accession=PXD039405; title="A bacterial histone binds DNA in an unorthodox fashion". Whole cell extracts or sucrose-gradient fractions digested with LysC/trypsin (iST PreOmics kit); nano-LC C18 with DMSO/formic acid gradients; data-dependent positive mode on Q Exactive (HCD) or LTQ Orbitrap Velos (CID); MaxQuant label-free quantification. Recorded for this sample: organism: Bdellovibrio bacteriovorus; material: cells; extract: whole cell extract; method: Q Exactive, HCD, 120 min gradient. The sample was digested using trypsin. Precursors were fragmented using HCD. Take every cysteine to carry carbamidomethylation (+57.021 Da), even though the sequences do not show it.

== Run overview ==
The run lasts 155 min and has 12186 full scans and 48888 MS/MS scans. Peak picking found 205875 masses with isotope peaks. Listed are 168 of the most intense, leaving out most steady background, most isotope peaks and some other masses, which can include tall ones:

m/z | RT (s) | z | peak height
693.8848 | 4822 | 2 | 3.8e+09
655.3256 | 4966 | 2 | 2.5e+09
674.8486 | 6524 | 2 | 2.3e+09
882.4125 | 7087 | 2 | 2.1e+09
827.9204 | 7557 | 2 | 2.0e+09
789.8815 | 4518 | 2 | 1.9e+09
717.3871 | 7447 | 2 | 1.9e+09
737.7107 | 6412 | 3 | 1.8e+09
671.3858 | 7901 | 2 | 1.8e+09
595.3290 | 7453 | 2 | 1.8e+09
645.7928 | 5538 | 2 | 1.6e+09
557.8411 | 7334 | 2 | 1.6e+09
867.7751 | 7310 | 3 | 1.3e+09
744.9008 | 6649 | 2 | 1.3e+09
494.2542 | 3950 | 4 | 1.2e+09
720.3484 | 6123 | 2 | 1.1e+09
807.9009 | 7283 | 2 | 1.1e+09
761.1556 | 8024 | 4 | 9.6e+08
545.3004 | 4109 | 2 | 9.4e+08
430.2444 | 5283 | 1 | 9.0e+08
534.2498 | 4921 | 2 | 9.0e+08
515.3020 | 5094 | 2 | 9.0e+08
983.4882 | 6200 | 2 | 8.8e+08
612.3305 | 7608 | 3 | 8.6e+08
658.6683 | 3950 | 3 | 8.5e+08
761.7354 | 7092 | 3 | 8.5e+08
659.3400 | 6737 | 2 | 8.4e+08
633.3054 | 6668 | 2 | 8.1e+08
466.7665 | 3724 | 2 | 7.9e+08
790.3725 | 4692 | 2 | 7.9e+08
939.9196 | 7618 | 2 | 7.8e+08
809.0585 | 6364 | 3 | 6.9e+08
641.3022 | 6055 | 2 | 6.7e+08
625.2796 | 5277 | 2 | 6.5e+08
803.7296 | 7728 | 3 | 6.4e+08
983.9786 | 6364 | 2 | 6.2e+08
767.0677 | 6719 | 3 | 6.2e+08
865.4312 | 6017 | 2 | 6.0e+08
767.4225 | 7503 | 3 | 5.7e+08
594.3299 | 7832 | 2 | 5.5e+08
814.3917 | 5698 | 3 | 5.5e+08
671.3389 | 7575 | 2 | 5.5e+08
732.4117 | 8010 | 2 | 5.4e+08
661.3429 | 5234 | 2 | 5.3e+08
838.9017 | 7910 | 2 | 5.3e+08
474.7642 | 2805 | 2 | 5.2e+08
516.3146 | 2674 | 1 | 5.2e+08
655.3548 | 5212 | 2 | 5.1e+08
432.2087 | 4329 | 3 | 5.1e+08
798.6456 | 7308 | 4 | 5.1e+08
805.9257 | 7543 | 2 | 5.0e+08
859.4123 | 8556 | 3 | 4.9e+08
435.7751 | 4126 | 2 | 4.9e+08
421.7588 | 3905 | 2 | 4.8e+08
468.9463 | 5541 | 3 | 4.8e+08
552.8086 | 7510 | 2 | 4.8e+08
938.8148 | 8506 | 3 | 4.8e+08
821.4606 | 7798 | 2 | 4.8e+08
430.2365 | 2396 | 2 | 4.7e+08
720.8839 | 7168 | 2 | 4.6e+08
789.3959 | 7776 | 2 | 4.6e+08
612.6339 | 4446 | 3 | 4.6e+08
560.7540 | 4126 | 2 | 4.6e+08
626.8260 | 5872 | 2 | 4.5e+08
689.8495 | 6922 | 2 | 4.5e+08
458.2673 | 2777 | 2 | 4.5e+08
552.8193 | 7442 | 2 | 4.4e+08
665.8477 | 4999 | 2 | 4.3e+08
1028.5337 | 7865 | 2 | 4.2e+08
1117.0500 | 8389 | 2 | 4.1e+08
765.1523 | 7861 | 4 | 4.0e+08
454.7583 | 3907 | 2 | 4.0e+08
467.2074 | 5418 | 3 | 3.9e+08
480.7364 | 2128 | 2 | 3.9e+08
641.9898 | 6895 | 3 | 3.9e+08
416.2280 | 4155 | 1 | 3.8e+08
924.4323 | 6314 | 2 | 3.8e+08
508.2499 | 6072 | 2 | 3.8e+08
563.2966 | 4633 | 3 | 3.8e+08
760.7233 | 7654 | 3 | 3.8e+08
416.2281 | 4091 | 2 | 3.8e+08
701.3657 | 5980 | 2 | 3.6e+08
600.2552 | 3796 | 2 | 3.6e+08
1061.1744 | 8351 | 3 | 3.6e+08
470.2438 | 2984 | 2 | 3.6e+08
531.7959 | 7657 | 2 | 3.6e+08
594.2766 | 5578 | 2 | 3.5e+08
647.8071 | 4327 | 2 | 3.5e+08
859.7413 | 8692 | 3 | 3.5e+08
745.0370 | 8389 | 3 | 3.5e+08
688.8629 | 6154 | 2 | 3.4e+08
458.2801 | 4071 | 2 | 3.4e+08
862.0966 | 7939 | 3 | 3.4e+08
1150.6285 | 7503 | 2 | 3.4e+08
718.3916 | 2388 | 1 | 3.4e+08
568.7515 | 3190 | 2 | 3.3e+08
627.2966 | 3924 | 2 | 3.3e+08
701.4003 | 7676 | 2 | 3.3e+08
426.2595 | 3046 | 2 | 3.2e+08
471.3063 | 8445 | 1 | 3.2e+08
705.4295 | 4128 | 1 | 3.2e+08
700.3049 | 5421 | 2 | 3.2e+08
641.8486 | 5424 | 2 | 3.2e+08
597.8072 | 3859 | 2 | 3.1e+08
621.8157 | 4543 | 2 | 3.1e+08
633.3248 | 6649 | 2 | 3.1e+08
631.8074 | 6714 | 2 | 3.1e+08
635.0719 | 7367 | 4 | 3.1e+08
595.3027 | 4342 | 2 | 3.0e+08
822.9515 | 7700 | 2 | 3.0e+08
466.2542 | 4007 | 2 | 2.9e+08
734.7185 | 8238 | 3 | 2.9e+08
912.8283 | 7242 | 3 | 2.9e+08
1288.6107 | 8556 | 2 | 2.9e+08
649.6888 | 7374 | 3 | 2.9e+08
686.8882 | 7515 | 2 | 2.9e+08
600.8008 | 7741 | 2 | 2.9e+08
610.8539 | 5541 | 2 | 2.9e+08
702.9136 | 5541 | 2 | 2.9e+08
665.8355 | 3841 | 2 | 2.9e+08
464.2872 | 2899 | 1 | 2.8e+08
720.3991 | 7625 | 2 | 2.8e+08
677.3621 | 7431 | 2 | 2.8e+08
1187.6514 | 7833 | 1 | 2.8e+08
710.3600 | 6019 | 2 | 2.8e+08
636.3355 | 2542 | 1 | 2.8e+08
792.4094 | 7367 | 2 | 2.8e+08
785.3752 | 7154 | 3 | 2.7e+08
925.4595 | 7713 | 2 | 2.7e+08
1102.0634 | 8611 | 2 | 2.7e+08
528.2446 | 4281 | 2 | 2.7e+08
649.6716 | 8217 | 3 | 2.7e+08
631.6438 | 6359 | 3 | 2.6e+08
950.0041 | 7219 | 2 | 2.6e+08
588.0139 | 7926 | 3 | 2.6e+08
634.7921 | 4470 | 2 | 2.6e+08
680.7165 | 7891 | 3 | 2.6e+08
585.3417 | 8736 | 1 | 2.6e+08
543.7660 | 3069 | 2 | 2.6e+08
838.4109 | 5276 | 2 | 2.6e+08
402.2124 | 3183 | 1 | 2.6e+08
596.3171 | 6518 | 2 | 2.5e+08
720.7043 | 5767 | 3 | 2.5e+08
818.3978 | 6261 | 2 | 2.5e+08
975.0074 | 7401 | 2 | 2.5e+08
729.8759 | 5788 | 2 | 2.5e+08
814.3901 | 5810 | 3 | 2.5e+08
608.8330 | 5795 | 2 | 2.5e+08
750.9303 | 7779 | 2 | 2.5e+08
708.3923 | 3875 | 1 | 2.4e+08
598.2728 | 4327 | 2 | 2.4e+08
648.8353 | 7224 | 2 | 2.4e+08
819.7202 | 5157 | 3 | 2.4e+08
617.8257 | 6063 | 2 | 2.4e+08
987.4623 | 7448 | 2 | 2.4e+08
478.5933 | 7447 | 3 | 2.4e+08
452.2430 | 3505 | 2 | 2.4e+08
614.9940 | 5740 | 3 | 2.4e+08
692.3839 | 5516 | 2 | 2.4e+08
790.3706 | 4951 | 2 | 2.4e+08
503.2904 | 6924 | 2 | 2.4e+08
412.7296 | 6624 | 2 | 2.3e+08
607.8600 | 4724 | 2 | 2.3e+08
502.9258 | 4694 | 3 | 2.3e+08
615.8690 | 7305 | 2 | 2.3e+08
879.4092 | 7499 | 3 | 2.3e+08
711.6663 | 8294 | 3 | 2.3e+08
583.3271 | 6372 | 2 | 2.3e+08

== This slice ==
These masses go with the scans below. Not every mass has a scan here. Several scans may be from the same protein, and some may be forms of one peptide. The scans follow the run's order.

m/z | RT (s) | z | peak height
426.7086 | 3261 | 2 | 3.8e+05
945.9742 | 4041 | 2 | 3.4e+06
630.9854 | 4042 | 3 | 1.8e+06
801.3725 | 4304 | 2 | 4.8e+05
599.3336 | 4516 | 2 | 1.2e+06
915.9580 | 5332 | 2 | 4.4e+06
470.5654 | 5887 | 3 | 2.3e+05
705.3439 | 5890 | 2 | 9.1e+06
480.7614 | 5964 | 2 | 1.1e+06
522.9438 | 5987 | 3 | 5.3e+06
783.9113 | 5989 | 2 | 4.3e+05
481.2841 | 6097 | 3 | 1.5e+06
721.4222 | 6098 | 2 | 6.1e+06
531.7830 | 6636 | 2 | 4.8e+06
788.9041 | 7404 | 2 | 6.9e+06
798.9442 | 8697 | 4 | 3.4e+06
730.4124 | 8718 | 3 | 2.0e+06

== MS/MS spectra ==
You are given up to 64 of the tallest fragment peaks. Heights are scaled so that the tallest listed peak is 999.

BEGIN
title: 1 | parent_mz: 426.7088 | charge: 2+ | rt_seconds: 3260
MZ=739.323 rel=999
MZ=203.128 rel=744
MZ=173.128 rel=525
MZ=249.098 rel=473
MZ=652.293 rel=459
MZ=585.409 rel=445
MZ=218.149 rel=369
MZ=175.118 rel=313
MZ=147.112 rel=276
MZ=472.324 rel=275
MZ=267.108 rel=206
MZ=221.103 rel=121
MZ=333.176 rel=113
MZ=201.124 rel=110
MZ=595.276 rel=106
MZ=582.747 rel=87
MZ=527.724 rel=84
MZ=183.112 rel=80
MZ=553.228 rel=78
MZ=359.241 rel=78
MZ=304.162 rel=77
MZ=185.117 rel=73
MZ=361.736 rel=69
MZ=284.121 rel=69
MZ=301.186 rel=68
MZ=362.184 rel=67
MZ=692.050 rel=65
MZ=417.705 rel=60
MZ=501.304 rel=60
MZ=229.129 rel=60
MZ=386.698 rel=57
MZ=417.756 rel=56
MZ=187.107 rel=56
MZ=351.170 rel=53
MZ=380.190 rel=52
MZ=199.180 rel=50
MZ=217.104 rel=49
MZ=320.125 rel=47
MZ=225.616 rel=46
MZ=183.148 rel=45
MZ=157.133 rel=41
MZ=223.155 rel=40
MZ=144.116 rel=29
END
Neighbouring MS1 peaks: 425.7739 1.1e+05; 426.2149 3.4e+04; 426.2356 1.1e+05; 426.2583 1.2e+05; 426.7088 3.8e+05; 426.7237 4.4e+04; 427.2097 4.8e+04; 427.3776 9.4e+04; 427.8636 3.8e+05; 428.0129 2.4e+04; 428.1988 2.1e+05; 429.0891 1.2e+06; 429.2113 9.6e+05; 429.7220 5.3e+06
Candidate peptides:
* LSGFDDAK (confidence 99%)
Peak labels:
mz,ion
739.32,y7
173.13,a2
652.29,y6
218.15,y2
147.11,y1
333.18,y3
201.12,b2
595.28,y5
183.11,b2-18
417.71,precursor-18^2
320.13,internal-GFD

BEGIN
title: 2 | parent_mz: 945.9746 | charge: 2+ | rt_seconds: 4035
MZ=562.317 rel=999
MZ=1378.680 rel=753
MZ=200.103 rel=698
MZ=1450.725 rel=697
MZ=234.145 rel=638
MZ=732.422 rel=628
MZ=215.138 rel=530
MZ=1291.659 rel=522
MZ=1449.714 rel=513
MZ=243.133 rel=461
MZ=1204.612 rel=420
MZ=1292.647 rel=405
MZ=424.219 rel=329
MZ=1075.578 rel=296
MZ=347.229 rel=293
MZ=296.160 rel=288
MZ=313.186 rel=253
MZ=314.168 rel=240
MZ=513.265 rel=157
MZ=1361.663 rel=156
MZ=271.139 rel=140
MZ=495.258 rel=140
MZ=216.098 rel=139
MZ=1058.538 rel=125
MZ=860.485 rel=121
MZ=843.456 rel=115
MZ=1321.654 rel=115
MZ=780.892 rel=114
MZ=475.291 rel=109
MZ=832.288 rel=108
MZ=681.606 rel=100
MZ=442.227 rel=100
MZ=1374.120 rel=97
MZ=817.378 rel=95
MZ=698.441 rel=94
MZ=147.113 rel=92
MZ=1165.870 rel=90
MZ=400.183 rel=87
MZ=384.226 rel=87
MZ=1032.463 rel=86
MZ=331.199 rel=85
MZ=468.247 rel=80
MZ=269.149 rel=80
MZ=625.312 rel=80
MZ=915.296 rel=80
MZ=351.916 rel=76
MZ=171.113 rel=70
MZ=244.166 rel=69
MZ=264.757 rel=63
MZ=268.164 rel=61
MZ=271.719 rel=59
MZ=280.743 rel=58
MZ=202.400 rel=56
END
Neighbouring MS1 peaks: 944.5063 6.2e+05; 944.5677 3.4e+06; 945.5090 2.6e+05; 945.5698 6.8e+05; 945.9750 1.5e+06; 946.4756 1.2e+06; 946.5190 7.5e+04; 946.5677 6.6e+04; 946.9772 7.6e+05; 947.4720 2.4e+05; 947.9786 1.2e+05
Candidate peptides:
* EIAQASSEQSQGISQISK (confidence 99%)
Peak labels:
mz,ion
562.32,y5
1378.68,y13
200.10,internal-AQ
1450.73,y14 M+1
234.15,y2
732.42,y7
215.14,a2
1291.66,y12
1449.71,y14
243.13,b2
1204.61,y11
424.22,b4-18
1075.58,y10
347.23,y3
296.16,b3-18
313.19,internal-IAQ
314.17,b3
513.27,b5
1361.66,y13-17
271.14,internal-AQA
495.26,b5-18
216.10,internal-QS
1058.54,y10-17
860.49,y8
843.46,y8-17
780.89,y15-17^2
475.29,y4
442.23,b4
147.11,y1
384.23,internal-IAQA
171.11,internal-GI

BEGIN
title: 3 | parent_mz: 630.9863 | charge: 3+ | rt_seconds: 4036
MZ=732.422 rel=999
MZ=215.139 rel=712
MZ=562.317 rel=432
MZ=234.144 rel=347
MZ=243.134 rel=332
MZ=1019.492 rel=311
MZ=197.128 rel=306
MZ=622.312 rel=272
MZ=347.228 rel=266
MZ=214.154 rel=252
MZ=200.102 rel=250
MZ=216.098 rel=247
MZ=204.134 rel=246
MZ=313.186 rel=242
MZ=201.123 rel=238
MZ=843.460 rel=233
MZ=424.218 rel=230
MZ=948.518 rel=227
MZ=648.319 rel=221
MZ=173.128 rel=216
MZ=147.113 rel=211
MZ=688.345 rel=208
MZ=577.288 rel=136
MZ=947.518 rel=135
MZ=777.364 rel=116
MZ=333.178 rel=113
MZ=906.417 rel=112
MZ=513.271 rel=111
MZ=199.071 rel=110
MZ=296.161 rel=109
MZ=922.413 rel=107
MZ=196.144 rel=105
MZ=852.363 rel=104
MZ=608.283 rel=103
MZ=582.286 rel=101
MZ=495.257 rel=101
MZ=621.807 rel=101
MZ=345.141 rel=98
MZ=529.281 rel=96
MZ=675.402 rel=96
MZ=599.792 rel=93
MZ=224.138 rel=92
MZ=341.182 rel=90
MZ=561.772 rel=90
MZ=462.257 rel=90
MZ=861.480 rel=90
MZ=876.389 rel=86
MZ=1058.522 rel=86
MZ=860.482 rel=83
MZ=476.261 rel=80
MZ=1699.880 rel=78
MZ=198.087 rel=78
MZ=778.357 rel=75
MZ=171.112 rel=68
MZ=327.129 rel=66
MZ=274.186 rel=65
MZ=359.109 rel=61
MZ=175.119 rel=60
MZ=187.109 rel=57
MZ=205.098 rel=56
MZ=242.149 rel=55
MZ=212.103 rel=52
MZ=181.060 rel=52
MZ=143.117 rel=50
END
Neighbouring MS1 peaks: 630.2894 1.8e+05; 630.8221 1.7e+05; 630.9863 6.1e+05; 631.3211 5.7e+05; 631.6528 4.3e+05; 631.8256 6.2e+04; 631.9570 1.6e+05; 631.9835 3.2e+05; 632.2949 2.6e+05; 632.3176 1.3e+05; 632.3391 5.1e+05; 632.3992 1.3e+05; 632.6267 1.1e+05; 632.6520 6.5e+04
Same neutral mass as scan 2, in a different charge state and at about the same time. The peaks in common include scan 2's b2, b5, y1, y2, y3, y5, y7 and y8.
Candidate peptides:
* EIAQASSEQSQGISQISK (confidence 99%)
Peak labels:
mz,ion
732.42,y7
215.14,a2
562.32,y5
234.14,y2
243.13,b2
347.23,y3
214.15,internal-QI-28
200.10,internal-AQ
216.10,internal-QS
313.19,internal-IAQ
201.12,internal-IS
843.46,y8-17
424.22,b4-18
173.13,internal-IS-28
147.11,y1
947.52,y9
513.27,b5
296.16,b3-18
582.29,b6-18
495.26,b5-18
345.14,internal-SEQ
529.28,y10-18^2
675.40,y6
861.48,y8 M+1
860.48,y8
198.09,internal-QS-18
171.11,internal-GI
327.13,internal-SEQ-18
242.15,internal-QI
143.12,internal-GI-28

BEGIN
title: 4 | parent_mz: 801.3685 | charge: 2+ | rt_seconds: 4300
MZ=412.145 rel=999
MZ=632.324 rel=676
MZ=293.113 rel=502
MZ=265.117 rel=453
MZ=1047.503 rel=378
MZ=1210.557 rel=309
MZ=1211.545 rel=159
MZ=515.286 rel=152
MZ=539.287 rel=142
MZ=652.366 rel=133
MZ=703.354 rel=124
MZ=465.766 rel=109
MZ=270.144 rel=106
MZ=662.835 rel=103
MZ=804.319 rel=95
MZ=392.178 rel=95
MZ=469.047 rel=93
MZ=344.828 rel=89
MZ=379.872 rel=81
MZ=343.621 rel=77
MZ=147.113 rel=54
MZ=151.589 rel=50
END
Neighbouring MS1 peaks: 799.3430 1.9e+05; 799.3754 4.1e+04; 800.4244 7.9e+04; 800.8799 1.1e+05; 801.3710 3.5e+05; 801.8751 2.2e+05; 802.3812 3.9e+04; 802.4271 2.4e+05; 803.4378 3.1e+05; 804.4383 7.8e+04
Candidate peptides:
* EYVYGTAADPTSAEK (confidence 90%)
Peak labels:
mz,ion
632.32,y6
293.11,b2
265.12,a2
1047.50,y11
1210.56,y12
392.18,b3
147.11,y1

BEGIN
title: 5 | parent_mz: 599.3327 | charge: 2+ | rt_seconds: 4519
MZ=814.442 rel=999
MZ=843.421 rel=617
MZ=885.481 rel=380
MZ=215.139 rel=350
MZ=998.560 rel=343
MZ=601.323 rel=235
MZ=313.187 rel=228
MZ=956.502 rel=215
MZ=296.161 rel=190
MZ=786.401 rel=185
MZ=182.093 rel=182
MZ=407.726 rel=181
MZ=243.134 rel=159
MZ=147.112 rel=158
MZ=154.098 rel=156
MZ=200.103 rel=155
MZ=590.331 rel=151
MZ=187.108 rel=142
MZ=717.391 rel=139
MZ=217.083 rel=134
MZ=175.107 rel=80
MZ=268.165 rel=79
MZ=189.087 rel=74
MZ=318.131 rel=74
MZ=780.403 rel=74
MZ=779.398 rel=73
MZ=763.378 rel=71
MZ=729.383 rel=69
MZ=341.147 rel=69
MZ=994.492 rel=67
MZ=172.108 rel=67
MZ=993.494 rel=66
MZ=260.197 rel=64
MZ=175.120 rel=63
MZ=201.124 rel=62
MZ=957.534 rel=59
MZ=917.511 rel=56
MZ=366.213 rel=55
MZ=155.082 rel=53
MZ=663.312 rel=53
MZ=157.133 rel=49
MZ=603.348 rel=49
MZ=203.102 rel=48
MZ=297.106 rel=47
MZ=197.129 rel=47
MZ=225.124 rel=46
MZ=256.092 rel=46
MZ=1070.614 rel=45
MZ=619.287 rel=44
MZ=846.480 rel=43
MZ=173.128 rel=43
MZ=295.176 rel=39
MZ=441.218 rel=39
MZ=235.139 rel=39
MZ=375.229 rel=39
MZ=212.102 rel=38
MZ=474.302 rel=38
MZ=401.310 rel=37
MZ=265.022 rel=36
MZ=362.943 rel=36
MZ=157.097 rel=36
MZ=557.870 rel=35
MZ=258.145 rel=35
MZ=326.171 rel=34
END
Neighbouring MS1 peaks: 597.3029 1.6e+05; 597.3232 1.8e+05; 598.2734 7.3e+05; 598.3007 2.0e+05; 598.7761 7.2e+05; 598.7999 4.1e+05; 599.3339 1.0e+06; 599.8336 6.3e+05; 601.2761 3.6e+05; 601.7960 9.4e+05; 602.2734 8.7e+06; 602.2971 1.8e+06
Candidate peptides:
* QALAPNEVSLR (confidence 99%)
Peak labels:
mz,ion
814.44,y7
885.48,y8
998.56,y9
313.19,b3
296.16,b3-17
182.09,b2-18
407.73,y7^2
200.10,b2
590.33,precursor-18^2
187.11,internal-VS
717.39,y6
341.15,internal-PNE
172.11,a2
175.12,y1
201.12,internal-SL
366.21,b4-18
603.35,y5
173.13,internal-SL-28
295.18,b3-18
375.23,y3
212.10,internal-PN
474.30,y4
Probably co-isolated: ELLGGGAPEVEK [z=2] - y1 147.11, b2 243.13, y5 601.32, y7 729.38, y8 786.40, y9 843.42, y10 956.50

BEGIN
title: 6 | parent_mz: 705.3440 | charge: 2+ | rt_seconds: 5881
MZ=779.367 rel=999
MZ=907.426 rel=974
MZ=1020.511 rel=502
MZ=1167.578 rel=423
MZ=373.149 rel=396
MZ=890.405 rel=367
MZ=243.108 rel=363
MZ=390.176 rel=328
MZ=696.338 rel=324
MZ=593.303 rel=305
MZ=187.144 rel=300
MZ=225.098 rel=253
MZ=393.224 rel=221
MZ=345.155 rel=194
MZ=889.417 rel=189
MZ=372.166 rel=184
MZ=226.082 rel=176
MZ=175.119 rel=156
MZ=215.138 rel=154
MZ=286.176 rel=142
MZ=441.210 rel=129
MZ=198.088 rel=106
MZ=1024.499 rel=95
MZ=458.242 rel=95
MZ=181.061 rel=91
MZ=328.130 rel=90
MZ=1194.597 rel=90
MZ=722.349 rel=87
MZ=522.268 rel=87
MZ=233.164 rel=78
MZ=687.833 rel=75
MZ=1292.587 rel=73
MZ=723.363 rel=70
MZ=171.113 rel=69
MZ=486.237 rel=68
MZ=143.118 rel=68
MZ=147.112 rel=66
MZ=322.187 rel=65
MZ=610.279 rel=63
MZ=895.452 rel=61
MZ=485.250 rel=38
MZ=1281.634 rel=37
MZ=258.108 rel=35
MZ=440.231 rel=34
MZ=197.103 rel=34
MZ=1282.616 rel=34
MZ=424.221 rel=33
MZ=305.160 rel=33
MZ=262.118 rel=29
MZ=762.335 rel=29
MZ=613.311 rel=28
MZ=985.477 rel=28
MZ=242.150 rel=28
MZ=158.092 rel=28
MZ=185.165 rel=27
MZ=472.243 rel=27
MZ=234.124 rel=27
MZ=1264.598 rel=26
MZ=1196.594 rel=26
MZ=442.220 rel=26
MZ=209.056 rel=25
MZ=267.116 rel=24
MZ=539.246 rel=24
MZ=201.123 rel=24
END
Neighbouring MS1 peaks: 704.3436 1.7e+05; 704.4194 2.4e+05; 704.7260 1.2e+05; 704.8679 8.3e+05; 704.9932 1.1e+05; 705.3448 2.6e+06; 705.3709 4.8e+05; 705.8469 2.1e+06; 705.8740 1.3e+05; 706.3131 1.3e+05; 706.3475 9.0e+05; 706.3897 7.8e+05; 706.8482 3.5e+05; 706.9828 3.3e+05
Candidate peptides:
* QNFIQGEAEAFR (confidence 99%)
Peak labels:
mz,ion
779.37,y7
907.43,y8
1020.51,y9
1167.58,y10
373.15,b3-17
890.41,y8-17
243.11,b2
390.18,b3
696.34,precursor-18^2
593.30,y5
225.10,b2-18
393.22,y3
889.42,y8-18
372.17,b3-18
226.08,b2-17
175.12,y1
722.35,y6
522.27,y4
486.24,b4-17
322.19,y2
485.25,b4-18
258.11,internal-GEA
305.16,y2-17
262.12,internal-NF
762.34,y7-17
613.31,b5-18
242.15,internal-IQ
158.09,y1-17
234.12,internal-NF-28
1264.60,y11-17

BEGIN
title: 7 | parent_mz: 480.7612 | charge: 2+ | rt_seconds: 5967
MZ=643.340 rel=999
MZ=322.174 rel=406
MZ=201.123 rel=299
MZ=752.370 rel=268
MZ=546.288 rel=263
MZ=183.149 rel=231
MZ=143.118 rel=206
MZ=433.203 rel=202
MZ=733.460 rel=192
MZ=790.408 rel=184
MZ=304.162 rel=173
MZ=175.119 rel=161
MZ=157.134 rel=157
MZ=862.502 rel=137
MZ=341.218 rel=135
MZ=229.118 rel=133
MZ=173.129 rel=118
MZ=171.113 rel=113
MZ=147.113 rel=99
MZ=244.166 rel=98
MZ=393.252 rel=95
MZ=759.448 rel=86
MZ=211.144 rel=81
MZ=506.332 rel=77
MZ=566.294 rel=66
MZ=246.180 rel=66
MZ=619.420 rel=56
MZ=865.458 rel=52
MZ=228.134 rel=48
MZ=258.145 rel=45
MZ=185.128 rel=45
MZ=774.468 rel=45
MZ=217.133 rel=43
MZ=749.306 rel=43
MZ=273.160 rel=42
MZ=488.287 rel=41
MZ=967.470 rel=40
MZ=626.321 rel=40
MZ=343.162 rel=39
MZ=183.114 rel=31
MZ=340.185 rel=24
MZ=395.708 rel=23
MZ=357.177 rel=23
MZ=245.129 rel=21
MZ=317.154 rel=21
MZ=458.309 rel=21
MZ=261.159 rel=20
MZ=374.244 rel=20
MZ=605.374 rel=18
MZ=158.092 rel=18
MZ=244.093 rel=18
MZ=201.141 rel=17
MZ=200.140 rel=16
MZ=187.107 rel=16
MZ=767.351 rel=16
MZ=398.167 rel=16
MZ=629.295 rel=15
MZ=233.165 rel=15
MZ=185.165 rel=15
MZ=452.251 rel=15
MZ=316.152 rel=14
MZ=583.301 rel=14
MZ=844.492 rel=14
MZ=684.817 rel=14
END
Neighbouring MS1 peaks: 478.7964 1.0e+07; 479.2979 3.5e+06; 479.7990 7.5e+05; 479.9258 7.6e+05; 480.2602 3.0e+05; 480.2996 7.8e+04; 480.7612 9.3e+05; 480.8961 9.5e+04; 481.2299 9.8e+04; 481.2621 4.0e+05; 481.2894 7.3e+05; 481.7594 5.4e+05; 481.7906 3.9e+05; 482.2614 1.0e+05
Candidate peptides:
* GLFPIEER (confidence 99%)
Peak labels:
mz,ion
643.34,y5
322.17,y5^2
546.29,y4
183.15,internal-PI-28
143.12,a2
433.20,y3
790.41,y6
304.16,y2
175.12,y1
171.11,b2
211.14,internal-PI
217.13,internal-FP-28
340.19,internal-PIE
395.71,y6^2
245.13,internal-FP
261.16,internal-LF
158.09,y1-17
233.17,internal-LF-28
452.25,y7^2
Probably co-isolated: VENLLFVK [z=2] - y1 147.11, b2 229.12, y2 246.18, b3 343.16, y3 393.25, y4 506.33, y5 619.42, y6 733.46, y7 862.50

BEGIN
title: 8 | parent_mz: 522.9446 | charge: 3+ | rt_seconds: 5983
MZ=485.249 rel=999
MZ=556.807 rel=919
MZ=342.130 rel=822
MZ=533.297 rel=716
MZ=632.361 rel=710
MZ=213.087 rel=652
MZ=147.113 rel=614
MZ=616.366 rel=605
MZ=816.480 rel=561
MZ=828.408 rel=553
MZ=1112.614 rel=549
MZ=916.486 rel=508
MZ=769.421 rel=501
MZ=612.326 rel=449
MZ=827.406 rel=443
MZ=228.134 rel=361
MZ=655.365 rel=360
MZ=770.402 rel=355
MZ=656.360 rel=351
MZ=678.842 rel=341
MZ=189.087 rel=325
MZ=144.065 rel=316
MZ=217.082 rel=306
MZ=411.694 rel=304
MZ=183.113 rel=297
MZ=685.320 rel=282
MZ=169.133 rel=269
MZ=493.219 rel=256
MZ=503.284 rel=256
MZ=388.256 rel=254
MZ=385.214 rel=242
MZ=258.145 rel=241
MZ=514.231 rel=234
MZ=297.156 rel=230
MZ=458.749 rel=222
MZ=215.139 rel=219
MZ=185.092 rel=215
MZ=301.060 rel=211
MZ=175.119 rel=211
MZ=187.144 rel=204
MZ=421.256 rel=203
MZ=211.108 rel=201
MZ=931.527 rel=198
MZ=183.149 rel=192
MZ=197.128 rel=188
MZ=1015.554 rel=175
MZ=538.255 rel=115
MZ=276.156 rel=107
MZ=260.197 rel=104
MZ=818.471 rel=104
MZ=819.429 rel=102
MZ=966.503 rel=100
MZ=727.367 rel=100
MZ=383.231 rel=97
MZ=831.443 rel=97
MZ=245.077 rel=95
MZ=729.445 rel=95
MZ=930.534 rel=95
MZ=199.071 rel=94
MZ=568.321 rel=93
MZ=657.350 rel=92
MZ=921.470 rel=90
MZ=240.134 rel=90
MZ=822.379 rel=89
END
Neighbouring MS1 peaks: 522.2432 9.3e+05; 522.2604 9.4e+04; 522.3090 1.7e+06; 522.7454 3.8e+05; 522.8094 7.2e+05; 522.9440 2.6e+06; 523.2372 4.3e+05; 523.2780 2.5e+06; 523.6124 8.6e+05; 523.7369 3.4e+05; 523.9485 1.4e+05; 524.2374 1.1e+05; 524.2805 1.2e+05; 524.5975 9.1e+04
Candidate peptides:
* LPDEPVFHVSGLEK (confidence 99%)
Peak labels:
mz,ion
485.25,y13^3
556.81,y10^2
342.13,internal-PDE
533.30,y5
632.36,y6
147.11,y1
1112.61,y10
916.49,y8
769.42,y7
612.33,y11-18^2
678.84,y12^2
685.32,internal-PDEPVF
385.21,y7^2
258.15,y2-18
458.75,y8^2
183.15,a2
1015.55,y9
538.26,internal-PDEPV
276.16,y2
727.37,y13^2

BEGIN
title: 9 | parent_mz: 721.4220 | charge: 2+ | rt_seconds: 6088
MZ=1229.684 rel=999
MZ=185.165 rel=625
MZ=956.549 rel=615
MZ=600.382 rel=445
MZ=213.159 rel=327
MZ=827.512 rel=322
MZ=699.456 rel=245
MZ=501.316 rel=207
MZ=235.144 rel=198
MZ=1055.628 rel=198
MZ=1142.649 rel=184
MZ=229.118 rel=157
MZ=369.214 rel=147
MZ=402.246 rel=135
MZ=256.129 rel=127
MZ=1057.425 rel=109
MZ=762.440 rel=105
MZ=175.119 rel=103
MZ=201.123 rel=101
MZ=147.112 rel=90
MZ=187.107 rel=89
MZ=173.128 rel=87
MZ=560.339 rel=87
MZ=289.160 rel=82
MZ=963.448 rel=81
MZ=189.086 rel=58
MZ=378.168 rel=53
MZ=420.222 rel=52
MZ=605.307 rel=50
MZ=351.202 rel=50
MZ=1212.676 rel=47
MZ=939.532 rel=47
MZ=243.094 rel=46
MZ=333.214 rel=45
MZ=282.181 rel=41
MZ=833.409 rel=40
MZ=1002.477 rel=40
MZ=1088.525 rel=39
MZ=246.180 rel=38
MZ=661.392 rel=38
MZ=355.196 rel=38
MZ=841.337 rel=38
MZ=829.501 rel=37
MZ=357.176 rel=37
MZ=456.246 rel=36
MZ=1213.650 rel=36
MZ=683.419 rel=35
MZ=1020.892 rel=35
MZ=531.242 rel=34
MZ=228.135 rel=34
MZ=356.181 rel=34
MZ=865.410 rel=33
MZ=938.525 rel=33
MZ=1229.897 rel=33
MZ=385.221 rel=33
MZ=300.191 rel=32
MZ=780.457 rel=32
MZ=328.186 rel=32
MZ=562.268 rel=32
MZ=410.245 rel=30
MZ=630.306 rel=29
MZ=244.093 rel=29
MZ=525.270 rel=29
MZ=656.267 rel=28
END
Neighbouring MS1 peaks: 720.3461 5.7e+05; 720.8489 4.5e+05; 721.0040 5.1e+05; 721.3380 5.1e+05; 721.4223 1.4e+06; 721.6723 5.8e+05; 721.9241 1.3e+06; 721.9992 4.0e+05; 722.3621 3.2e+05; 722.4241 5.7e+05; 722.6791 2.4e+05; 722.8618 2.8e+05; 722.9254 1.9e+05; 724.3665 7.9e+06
Candidate peptides:
* IVSSVEQVVVLNR (confidence 99%)
Peak labels:
mz,ion
1229.68,y11
185.17,a2
956.55,y8
600.38,y5
213.16,b2
827.51,y7
699.46,y6
501.32,y4
1055.63,y9
1142.65,y10
229.12,internal-VE
369.21,b4-18
402.25,y3
175.12,y1
201.12,internal-VE-28
187.11,internal-VS
289.16,y2
939.53,y8-17
282.18,b3-18
357.18,internal-VEQ
456.25,internal-VEQV
228.14,internal-QV
385.22,y3-17
300.19,b3

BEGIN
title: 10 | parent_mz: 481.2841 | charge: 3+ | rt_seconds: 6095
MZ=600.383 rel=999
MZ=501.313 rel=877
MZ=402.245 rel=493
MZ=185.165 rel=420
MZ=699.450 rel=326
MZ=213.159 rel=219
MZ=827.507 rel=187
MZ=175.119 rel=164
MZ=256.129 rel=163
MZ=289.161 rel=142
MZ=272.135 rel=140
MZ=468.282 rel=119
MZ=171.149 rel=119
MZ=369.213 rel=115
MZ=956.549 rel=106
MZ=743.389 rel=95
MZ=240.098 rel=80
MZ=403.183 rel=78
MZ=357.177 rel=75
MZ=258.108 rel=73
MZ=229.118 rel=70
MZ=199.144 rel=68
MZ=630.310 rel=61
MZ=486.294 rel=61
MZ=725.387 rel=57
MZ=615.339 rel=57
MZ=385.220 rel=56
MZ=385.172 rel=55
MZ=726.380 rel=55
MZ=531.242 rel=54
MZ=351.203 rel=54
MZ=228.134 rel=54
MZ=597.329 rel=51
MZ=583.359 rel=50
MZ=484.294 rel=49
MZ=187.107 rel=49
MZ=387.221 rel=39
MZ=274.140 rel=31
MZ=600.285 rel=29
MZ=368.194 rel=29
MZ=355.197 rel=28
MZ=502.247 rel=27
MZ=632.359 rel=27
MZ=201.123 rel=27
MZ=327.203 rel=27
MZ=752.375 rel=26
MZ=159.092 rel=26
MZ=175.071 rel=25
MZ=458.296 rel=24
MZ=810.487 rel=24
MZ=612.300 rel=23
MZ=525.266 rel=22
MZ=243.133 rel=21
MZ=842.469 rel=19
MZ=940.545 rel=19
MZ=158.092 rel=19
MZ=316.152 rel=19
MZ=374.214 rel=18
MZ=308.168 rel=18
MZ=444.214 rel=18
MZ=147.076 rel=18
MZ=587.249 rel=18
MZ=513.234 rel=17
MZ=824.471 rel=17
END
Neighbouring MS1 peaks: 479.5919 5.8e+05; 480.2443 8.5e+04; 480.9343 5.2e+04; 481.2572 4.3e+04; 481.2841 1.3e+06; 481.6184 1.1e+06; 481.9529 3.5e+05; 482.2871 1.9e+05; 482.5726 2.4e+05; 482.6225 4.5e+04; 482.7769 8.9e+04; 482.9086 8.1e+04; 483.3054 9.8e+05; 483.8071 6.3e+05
Same neutral mass as scan 9, at another charge and at about the same time. The peaks in common include that scan's y1, y2, y3, y4, y5, y6, y7 and y8.
Candidate peptides:
* IVSSVEQVVVLNR (confidence 99%)
Peak labels:
mz,ion
600.38,y5
501.31,y4
402.25,y3
185.17,a2
699.45,y6
213.16,b2
827.51,y7
175.12,y1
256.13,internal-VSS-18
289.16,y2
272.14,y2-17
468.28,b5-18
171.15,internal-VV-28
369.21,b4-18
956.55,y8
743.39,b7
240.10,internal-EQ-18
403.18,internal-SSVE
357.18,internal-VEQ
258.11,internal-EQ
229.12,internal-VE
199.14,internal-VV
486.29,b5
725.39,b7-18
615.34,b6
385.22,y3-17
228.13,internal-QV
597.33,b6-18
583.36,y5-17
484.29,y4-17
187.11,internal-VS
387.22,b4
274.14,internal-VSS
201.12,internal-VE-28
327.20,internal-QVV
175.07,internal-SS
458.30,a5
810.49,y7-17
842.47,b8
158.09,y1-17
316.15,internal-SVE
147.08,internal-SS-28

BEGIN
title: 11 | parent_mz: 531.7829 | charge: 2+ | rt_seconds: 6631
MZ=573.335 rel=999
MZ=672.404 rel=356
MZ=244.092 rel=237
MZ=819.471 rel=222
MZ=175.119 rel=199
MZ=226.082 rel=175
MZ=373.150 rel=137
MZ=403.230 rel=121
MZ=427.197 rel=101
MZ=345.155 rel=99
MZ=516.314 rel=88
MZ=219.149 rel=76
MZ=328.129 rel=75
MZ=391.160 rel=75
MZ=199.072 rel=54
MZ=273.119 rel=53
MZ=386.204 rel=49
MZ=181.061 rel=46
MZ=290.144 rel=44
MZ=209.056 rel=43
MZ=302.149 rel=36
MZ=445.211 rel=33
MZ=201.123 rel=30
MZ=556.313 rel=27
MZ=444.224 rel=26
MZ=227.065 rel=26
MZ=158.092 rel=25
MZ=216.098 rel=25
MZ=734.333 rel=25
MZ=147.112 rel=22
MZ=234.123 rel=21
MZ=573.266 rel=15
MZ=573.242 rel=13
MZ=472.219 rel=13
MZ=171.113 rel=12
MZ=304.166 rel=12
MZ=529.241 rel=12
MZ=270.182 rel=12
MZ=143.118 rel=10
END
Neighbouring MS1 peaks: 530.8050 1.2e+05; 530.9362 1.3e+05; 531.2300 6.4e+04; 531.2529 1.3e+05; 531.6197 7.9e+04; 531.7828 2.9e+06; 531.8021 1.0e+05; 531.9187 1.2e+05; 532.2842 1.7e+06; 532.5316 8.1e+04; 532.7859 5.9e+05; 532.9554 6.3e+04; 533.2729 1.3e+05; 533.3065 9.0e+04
Candidate peptides:
* ENFVGLLDR (confidence 99%)
Peak labels:
mz,ion
573.34,y5
672.40,y6
244.09,b2
819.47,y7
175.12,y1
226.08,b2-18
373.15,b3-18
403.23,y3
516.31,y4
391.16,b3
273.12,y2-17
386.20,y3-17
290.14,y2
556.31,y5-17
227.07,b2-17
158.09,y1-17
216.10,a2
472.22,b4-18
171.11,internal-GL
304.17,internal-FVG
529.24,b5-18
270.18,internal-VGL
143.12,internal-GL-28

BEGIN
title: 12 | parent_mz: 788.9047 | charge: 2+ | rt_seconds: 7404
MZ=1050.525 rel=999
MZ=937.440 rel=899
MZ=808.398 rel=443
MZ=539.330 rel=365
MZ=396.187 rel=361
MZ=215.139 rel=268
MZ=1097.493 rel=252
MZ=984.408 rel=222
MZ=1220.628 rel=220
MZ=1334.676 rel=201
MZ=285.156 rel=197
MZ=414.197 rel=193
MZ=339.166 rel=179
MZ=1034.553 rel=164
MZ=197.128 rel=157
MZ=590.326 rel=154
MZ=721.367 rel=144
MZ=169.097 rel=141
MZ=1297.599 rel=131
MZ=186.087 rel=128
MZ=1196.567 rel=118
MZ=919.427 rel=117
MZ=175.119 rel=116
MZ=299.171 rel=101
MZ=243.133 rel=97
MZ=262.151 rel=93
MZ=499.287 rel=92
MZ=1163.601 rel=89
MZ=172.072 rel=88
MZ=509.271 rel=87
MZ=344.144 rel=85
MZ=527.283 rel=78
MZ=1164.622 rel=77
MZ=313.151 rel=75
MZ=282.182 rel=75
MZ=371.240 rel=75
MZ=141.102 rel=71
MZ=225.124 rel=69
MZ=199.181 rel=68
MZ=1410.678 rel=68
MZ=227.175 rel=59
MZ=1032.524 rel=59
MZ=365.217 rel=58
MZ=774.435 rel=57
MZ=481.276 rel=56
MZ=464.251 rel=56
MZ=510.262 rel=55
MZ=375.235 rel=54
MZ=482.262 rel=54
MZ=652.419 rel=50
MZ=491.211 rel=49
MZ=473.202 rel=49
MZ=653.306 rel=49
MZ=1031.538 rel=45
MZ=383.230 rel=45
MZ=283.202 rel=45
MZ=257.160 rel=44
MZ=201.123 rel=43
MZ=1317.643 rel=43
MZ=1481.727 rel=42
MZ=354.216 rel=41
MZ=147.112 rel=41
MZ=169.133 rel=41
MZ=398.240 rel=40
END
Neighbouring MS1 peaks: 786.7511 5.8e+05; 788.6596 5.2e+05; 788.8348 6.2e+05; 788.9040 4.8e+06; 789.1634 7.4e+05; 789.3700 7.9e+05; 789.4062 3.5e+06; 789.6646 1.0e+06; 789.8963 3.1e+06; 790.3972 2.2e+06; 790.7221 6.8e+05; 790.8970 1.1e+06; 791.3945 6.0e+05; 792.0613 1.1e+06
Candidate peptides:
* EINGLIESMSQISR (confidence 99%)
Peak labels:
mz,ion
1050.53,y9
937.44,y8
808.40,y7
396.19,b4-18
215.14,a2
1220.63,y11
1334.68,y12
285.16,internal-ING
414.20,b4
339.17,b3-18
590.33,y5
721.37,y6
919.43,y8-18
175.12,y1
243.13,b2
262.15,y2
499.29,a5
1163.60,y10
172.07,internal-NG
509.27,b5-18
527.28,b5
225.12,b2-18
199.18,internal-LI-28
227.18,internal-LI
375.24,y3
201.12,internal-IS
1317.64,y12-17
398.24,internal-INGL

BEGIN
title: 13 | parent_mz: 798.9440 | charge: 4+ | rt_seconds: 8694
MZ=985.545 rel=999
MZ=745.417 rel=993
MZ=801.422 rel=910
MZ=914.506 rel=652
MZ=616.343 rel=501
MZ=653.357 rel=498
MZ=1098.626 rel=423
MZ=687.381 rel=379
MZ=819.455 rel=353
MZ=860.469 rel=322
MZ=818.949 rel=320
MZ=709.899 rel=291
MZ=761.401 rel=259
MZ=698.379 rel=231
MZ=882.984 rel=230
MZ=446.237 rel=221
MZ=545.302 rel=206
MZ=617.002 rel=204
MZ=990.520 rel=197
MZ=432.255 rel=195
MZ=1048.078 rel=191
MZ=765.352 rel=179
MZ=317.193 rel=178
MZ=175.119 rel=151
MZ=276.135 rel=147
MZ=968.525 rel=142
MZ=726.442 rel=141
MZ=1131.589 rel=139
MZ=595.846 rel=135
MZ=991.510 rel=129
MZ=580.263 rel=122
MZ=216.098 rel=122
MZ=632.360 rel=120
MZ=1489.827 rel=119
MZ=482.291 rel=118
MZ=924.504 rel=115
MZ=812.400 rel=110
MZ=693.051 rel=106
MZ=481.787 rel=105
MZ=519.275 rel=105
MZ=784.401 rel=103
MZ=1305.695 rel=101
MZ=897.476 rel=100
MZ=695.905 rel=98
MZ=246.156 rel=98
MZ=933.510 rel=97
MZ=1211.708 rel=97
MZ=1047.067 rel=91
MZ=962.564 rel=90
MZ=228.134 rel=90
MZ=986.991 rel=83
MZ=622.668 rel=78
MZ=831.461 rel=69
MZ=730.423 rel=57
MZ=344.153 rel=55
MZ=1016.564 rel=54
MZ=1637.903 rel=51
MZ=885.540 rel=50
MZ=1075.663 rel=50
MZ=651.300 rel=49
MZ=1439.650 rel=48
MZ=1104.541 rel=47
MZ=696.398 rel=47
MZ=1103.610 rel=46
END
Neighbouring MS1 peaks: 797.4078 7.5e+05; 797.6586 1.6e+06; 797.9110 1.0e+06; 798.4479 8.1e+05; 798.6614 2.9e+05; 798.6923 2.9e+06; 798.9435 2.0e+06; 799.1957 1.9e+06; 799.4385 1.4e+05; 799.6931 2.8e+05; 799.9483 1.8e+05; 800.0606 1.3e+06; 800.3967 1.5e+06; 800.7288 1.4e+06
Candidate peptides:
* KIEEIIHVIDDIAFQTNLLALNAAVEAAR via the M+2 peak (confidence 99%)
Peak labels:
mz,ion
985.55,y10
745.42,b13^2
801.42,y8
914.51,y9
616.34,y6
653.36,b11^2
1098.63,y11
687.38,y7
819.46,b14^2 M+1
818.95,b14^2
709.90,b12^2
698.38,b18^3
882.98,b15^2
446.24,y4
545.30,y5
990.52,b17^2
432.26,b7^2
317.19,y3
175.12,y1
276.14,internal-FQ
968.53,y10-17
726.44,b6
595.85,b10^2
216.10,internal-TN
1489.83,b13
482.29,b8^2 M+1
924.50,b16-18^2
481.79,b8^2
784.40,y8-17
1305.70,b11
897.48,y9-17
246.16,y2
933.51,b16^2
1211.71,y12
1047.07,b18^2
962.56,b8
228.13,internal-NL
622.67,b16^3
1075.66,b9
1103.61,b19^2

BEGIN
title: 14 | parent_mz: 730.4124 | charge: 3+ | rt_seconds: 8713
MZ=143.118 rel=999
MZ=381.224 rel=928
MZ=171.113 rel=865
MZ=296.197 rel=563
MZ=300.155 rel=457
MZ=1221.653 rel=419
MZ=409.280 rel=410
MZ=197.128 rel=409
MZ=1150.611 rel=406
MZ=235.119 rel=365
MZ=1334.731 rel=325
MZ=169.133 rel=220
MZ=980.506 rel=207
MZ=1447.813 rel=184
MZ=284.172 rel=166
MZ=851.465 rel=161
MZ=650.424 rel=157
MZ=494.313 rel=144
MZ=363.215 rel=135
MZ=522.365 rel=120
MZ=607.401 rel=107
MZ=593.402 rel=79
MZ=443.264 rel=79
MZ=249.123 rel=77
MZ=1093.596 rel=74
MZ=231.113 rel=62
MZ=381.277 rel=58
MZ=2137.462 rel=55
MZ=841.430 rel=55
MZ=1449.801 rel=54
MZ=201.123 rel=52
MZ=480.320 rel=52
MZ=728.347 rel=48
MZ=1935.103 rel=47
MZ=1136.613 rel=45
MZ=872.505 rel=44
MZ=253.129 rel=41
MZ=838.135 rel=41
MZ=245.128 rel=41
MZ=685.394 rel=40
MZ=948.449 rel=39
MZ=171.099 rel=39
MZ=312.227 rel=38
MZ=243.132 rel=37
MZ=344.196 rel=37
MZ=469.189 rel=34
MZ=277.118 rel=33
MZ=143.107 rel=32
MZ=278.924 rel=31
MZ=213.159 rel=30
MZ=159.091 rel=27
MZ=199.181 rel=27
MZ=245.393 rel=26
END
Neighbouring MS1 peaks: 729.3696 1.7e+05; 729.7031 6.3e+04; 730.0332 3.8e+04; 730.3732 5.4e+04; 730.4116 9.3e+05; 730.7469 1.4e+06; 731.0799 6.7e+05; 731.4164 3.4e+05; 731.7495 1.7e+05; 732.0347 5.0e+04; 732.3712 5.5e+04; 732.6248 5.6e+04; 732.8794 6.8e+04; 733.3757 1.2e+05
Candidate peptides:
* GLEFPVVILAGLEEDLLPHK (confidence 99%)
Peak labels:
mz,ion
143.12,a2
381.22,y3
171.11,b2
296.20,internal-PVV
300.16,b3
1221.65,y11
409.28,internal-PVVI
197.13,internal-PV
1150.61,y10
235.12,internal-PH
1334.73,y12
169.13,internal-PV-28
980.51,y8
1447.81,y13
284.17,y2
851.47,y7
494.31,y4
363.22,y3-18
522.37,internal-PVVIL
607.40,y5
593.40,internal-PVVILA
443.26,internal-FPVV
249.12,internal-EF-28
1093.60,y9
1449.80,b14-18
245.13,internal-FP
312.23,internal-VVI
344.20,internal-FPV
277.12,internal-EF
213.16,internal-VI

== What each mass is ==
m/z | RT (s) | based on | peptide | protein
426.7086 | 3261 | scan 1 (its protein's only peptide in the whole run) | LSGFDDAK | thiL (rests on one peptide)
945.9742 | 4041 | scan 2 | EIAQASSEQSQGISQISK | mcp
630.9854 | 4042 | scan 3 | EIAQASSEQSQGISQISK | mcp
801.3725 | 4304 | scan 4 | EYVYGTAADPTSAEK | DNA 3'-5' helicase (A0A1Z3N9X7)
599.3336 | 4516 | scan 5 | QALAPNEVSLR | DNA 3'-5' helicase (A0A1Z3N9X7)
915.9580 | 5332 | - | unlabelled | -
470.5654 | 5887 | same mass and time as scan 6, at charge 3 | QNFIQGEAEAFR | mcp
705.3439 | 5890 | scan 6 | QNFIQGEAEAFR | mcp
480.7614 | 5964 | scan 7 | GLFPIEER | Calcineurin-like phosphoesterase domain-containing protein (Q6MRM2)
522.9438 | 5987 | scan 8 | LPDEPVFHVSGLEK | Calcineurin-like phosphoesterase domain-containing protein (Q6MRM2)
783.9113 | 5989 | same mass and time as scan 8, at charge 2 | LPDEPVFHVSGLEK | Calcineurin-like phosphoesterase domain-containing protein (Q6MRM2)
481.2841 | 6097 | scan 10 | IVSSVEQVVVLNR | mcp
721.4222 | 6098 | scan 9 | IVSSVEQVVVLNR | mcp
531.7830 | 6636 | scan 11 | ENFVGLLDR | mcp
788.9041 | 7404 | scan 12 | EINGLIESMSQISR | mcp
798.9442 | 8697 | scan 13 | KIEEIIHVIDDIAFQTNLLALNAAVEAAR via the M+2 peak | mcp
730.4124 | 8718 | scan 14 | GLEFPVVILAGLEEDLLPHK | DNA 3'-5' helicase (A0A1Z3N9X7)

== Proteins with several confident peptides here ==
- Scans 2, 3, 6, 9, 10, 11, 12 and 13: 6 peptides of Chemotaxis protein (mcp, Q6MIA9). These scans cover residues 87-95, 110-121, 308-321, 325-353 and 410-440 of its 487 residues.
- Scans 4, 5 and 14: 3 peptides of DNA 3'-5' helicase (B9G79_12210, A0A1Z3N9X7). These scans cover residues 394-404, 491-505 and 563-582 of its 672 residues.
- Scans 7 and 8: 2 peptides of Calcineurin-like phosphoesterase domain-containing protein (Bd0054, Q6MRM2). These scans cover residues 73-86 and 89-96 of its 473 residues.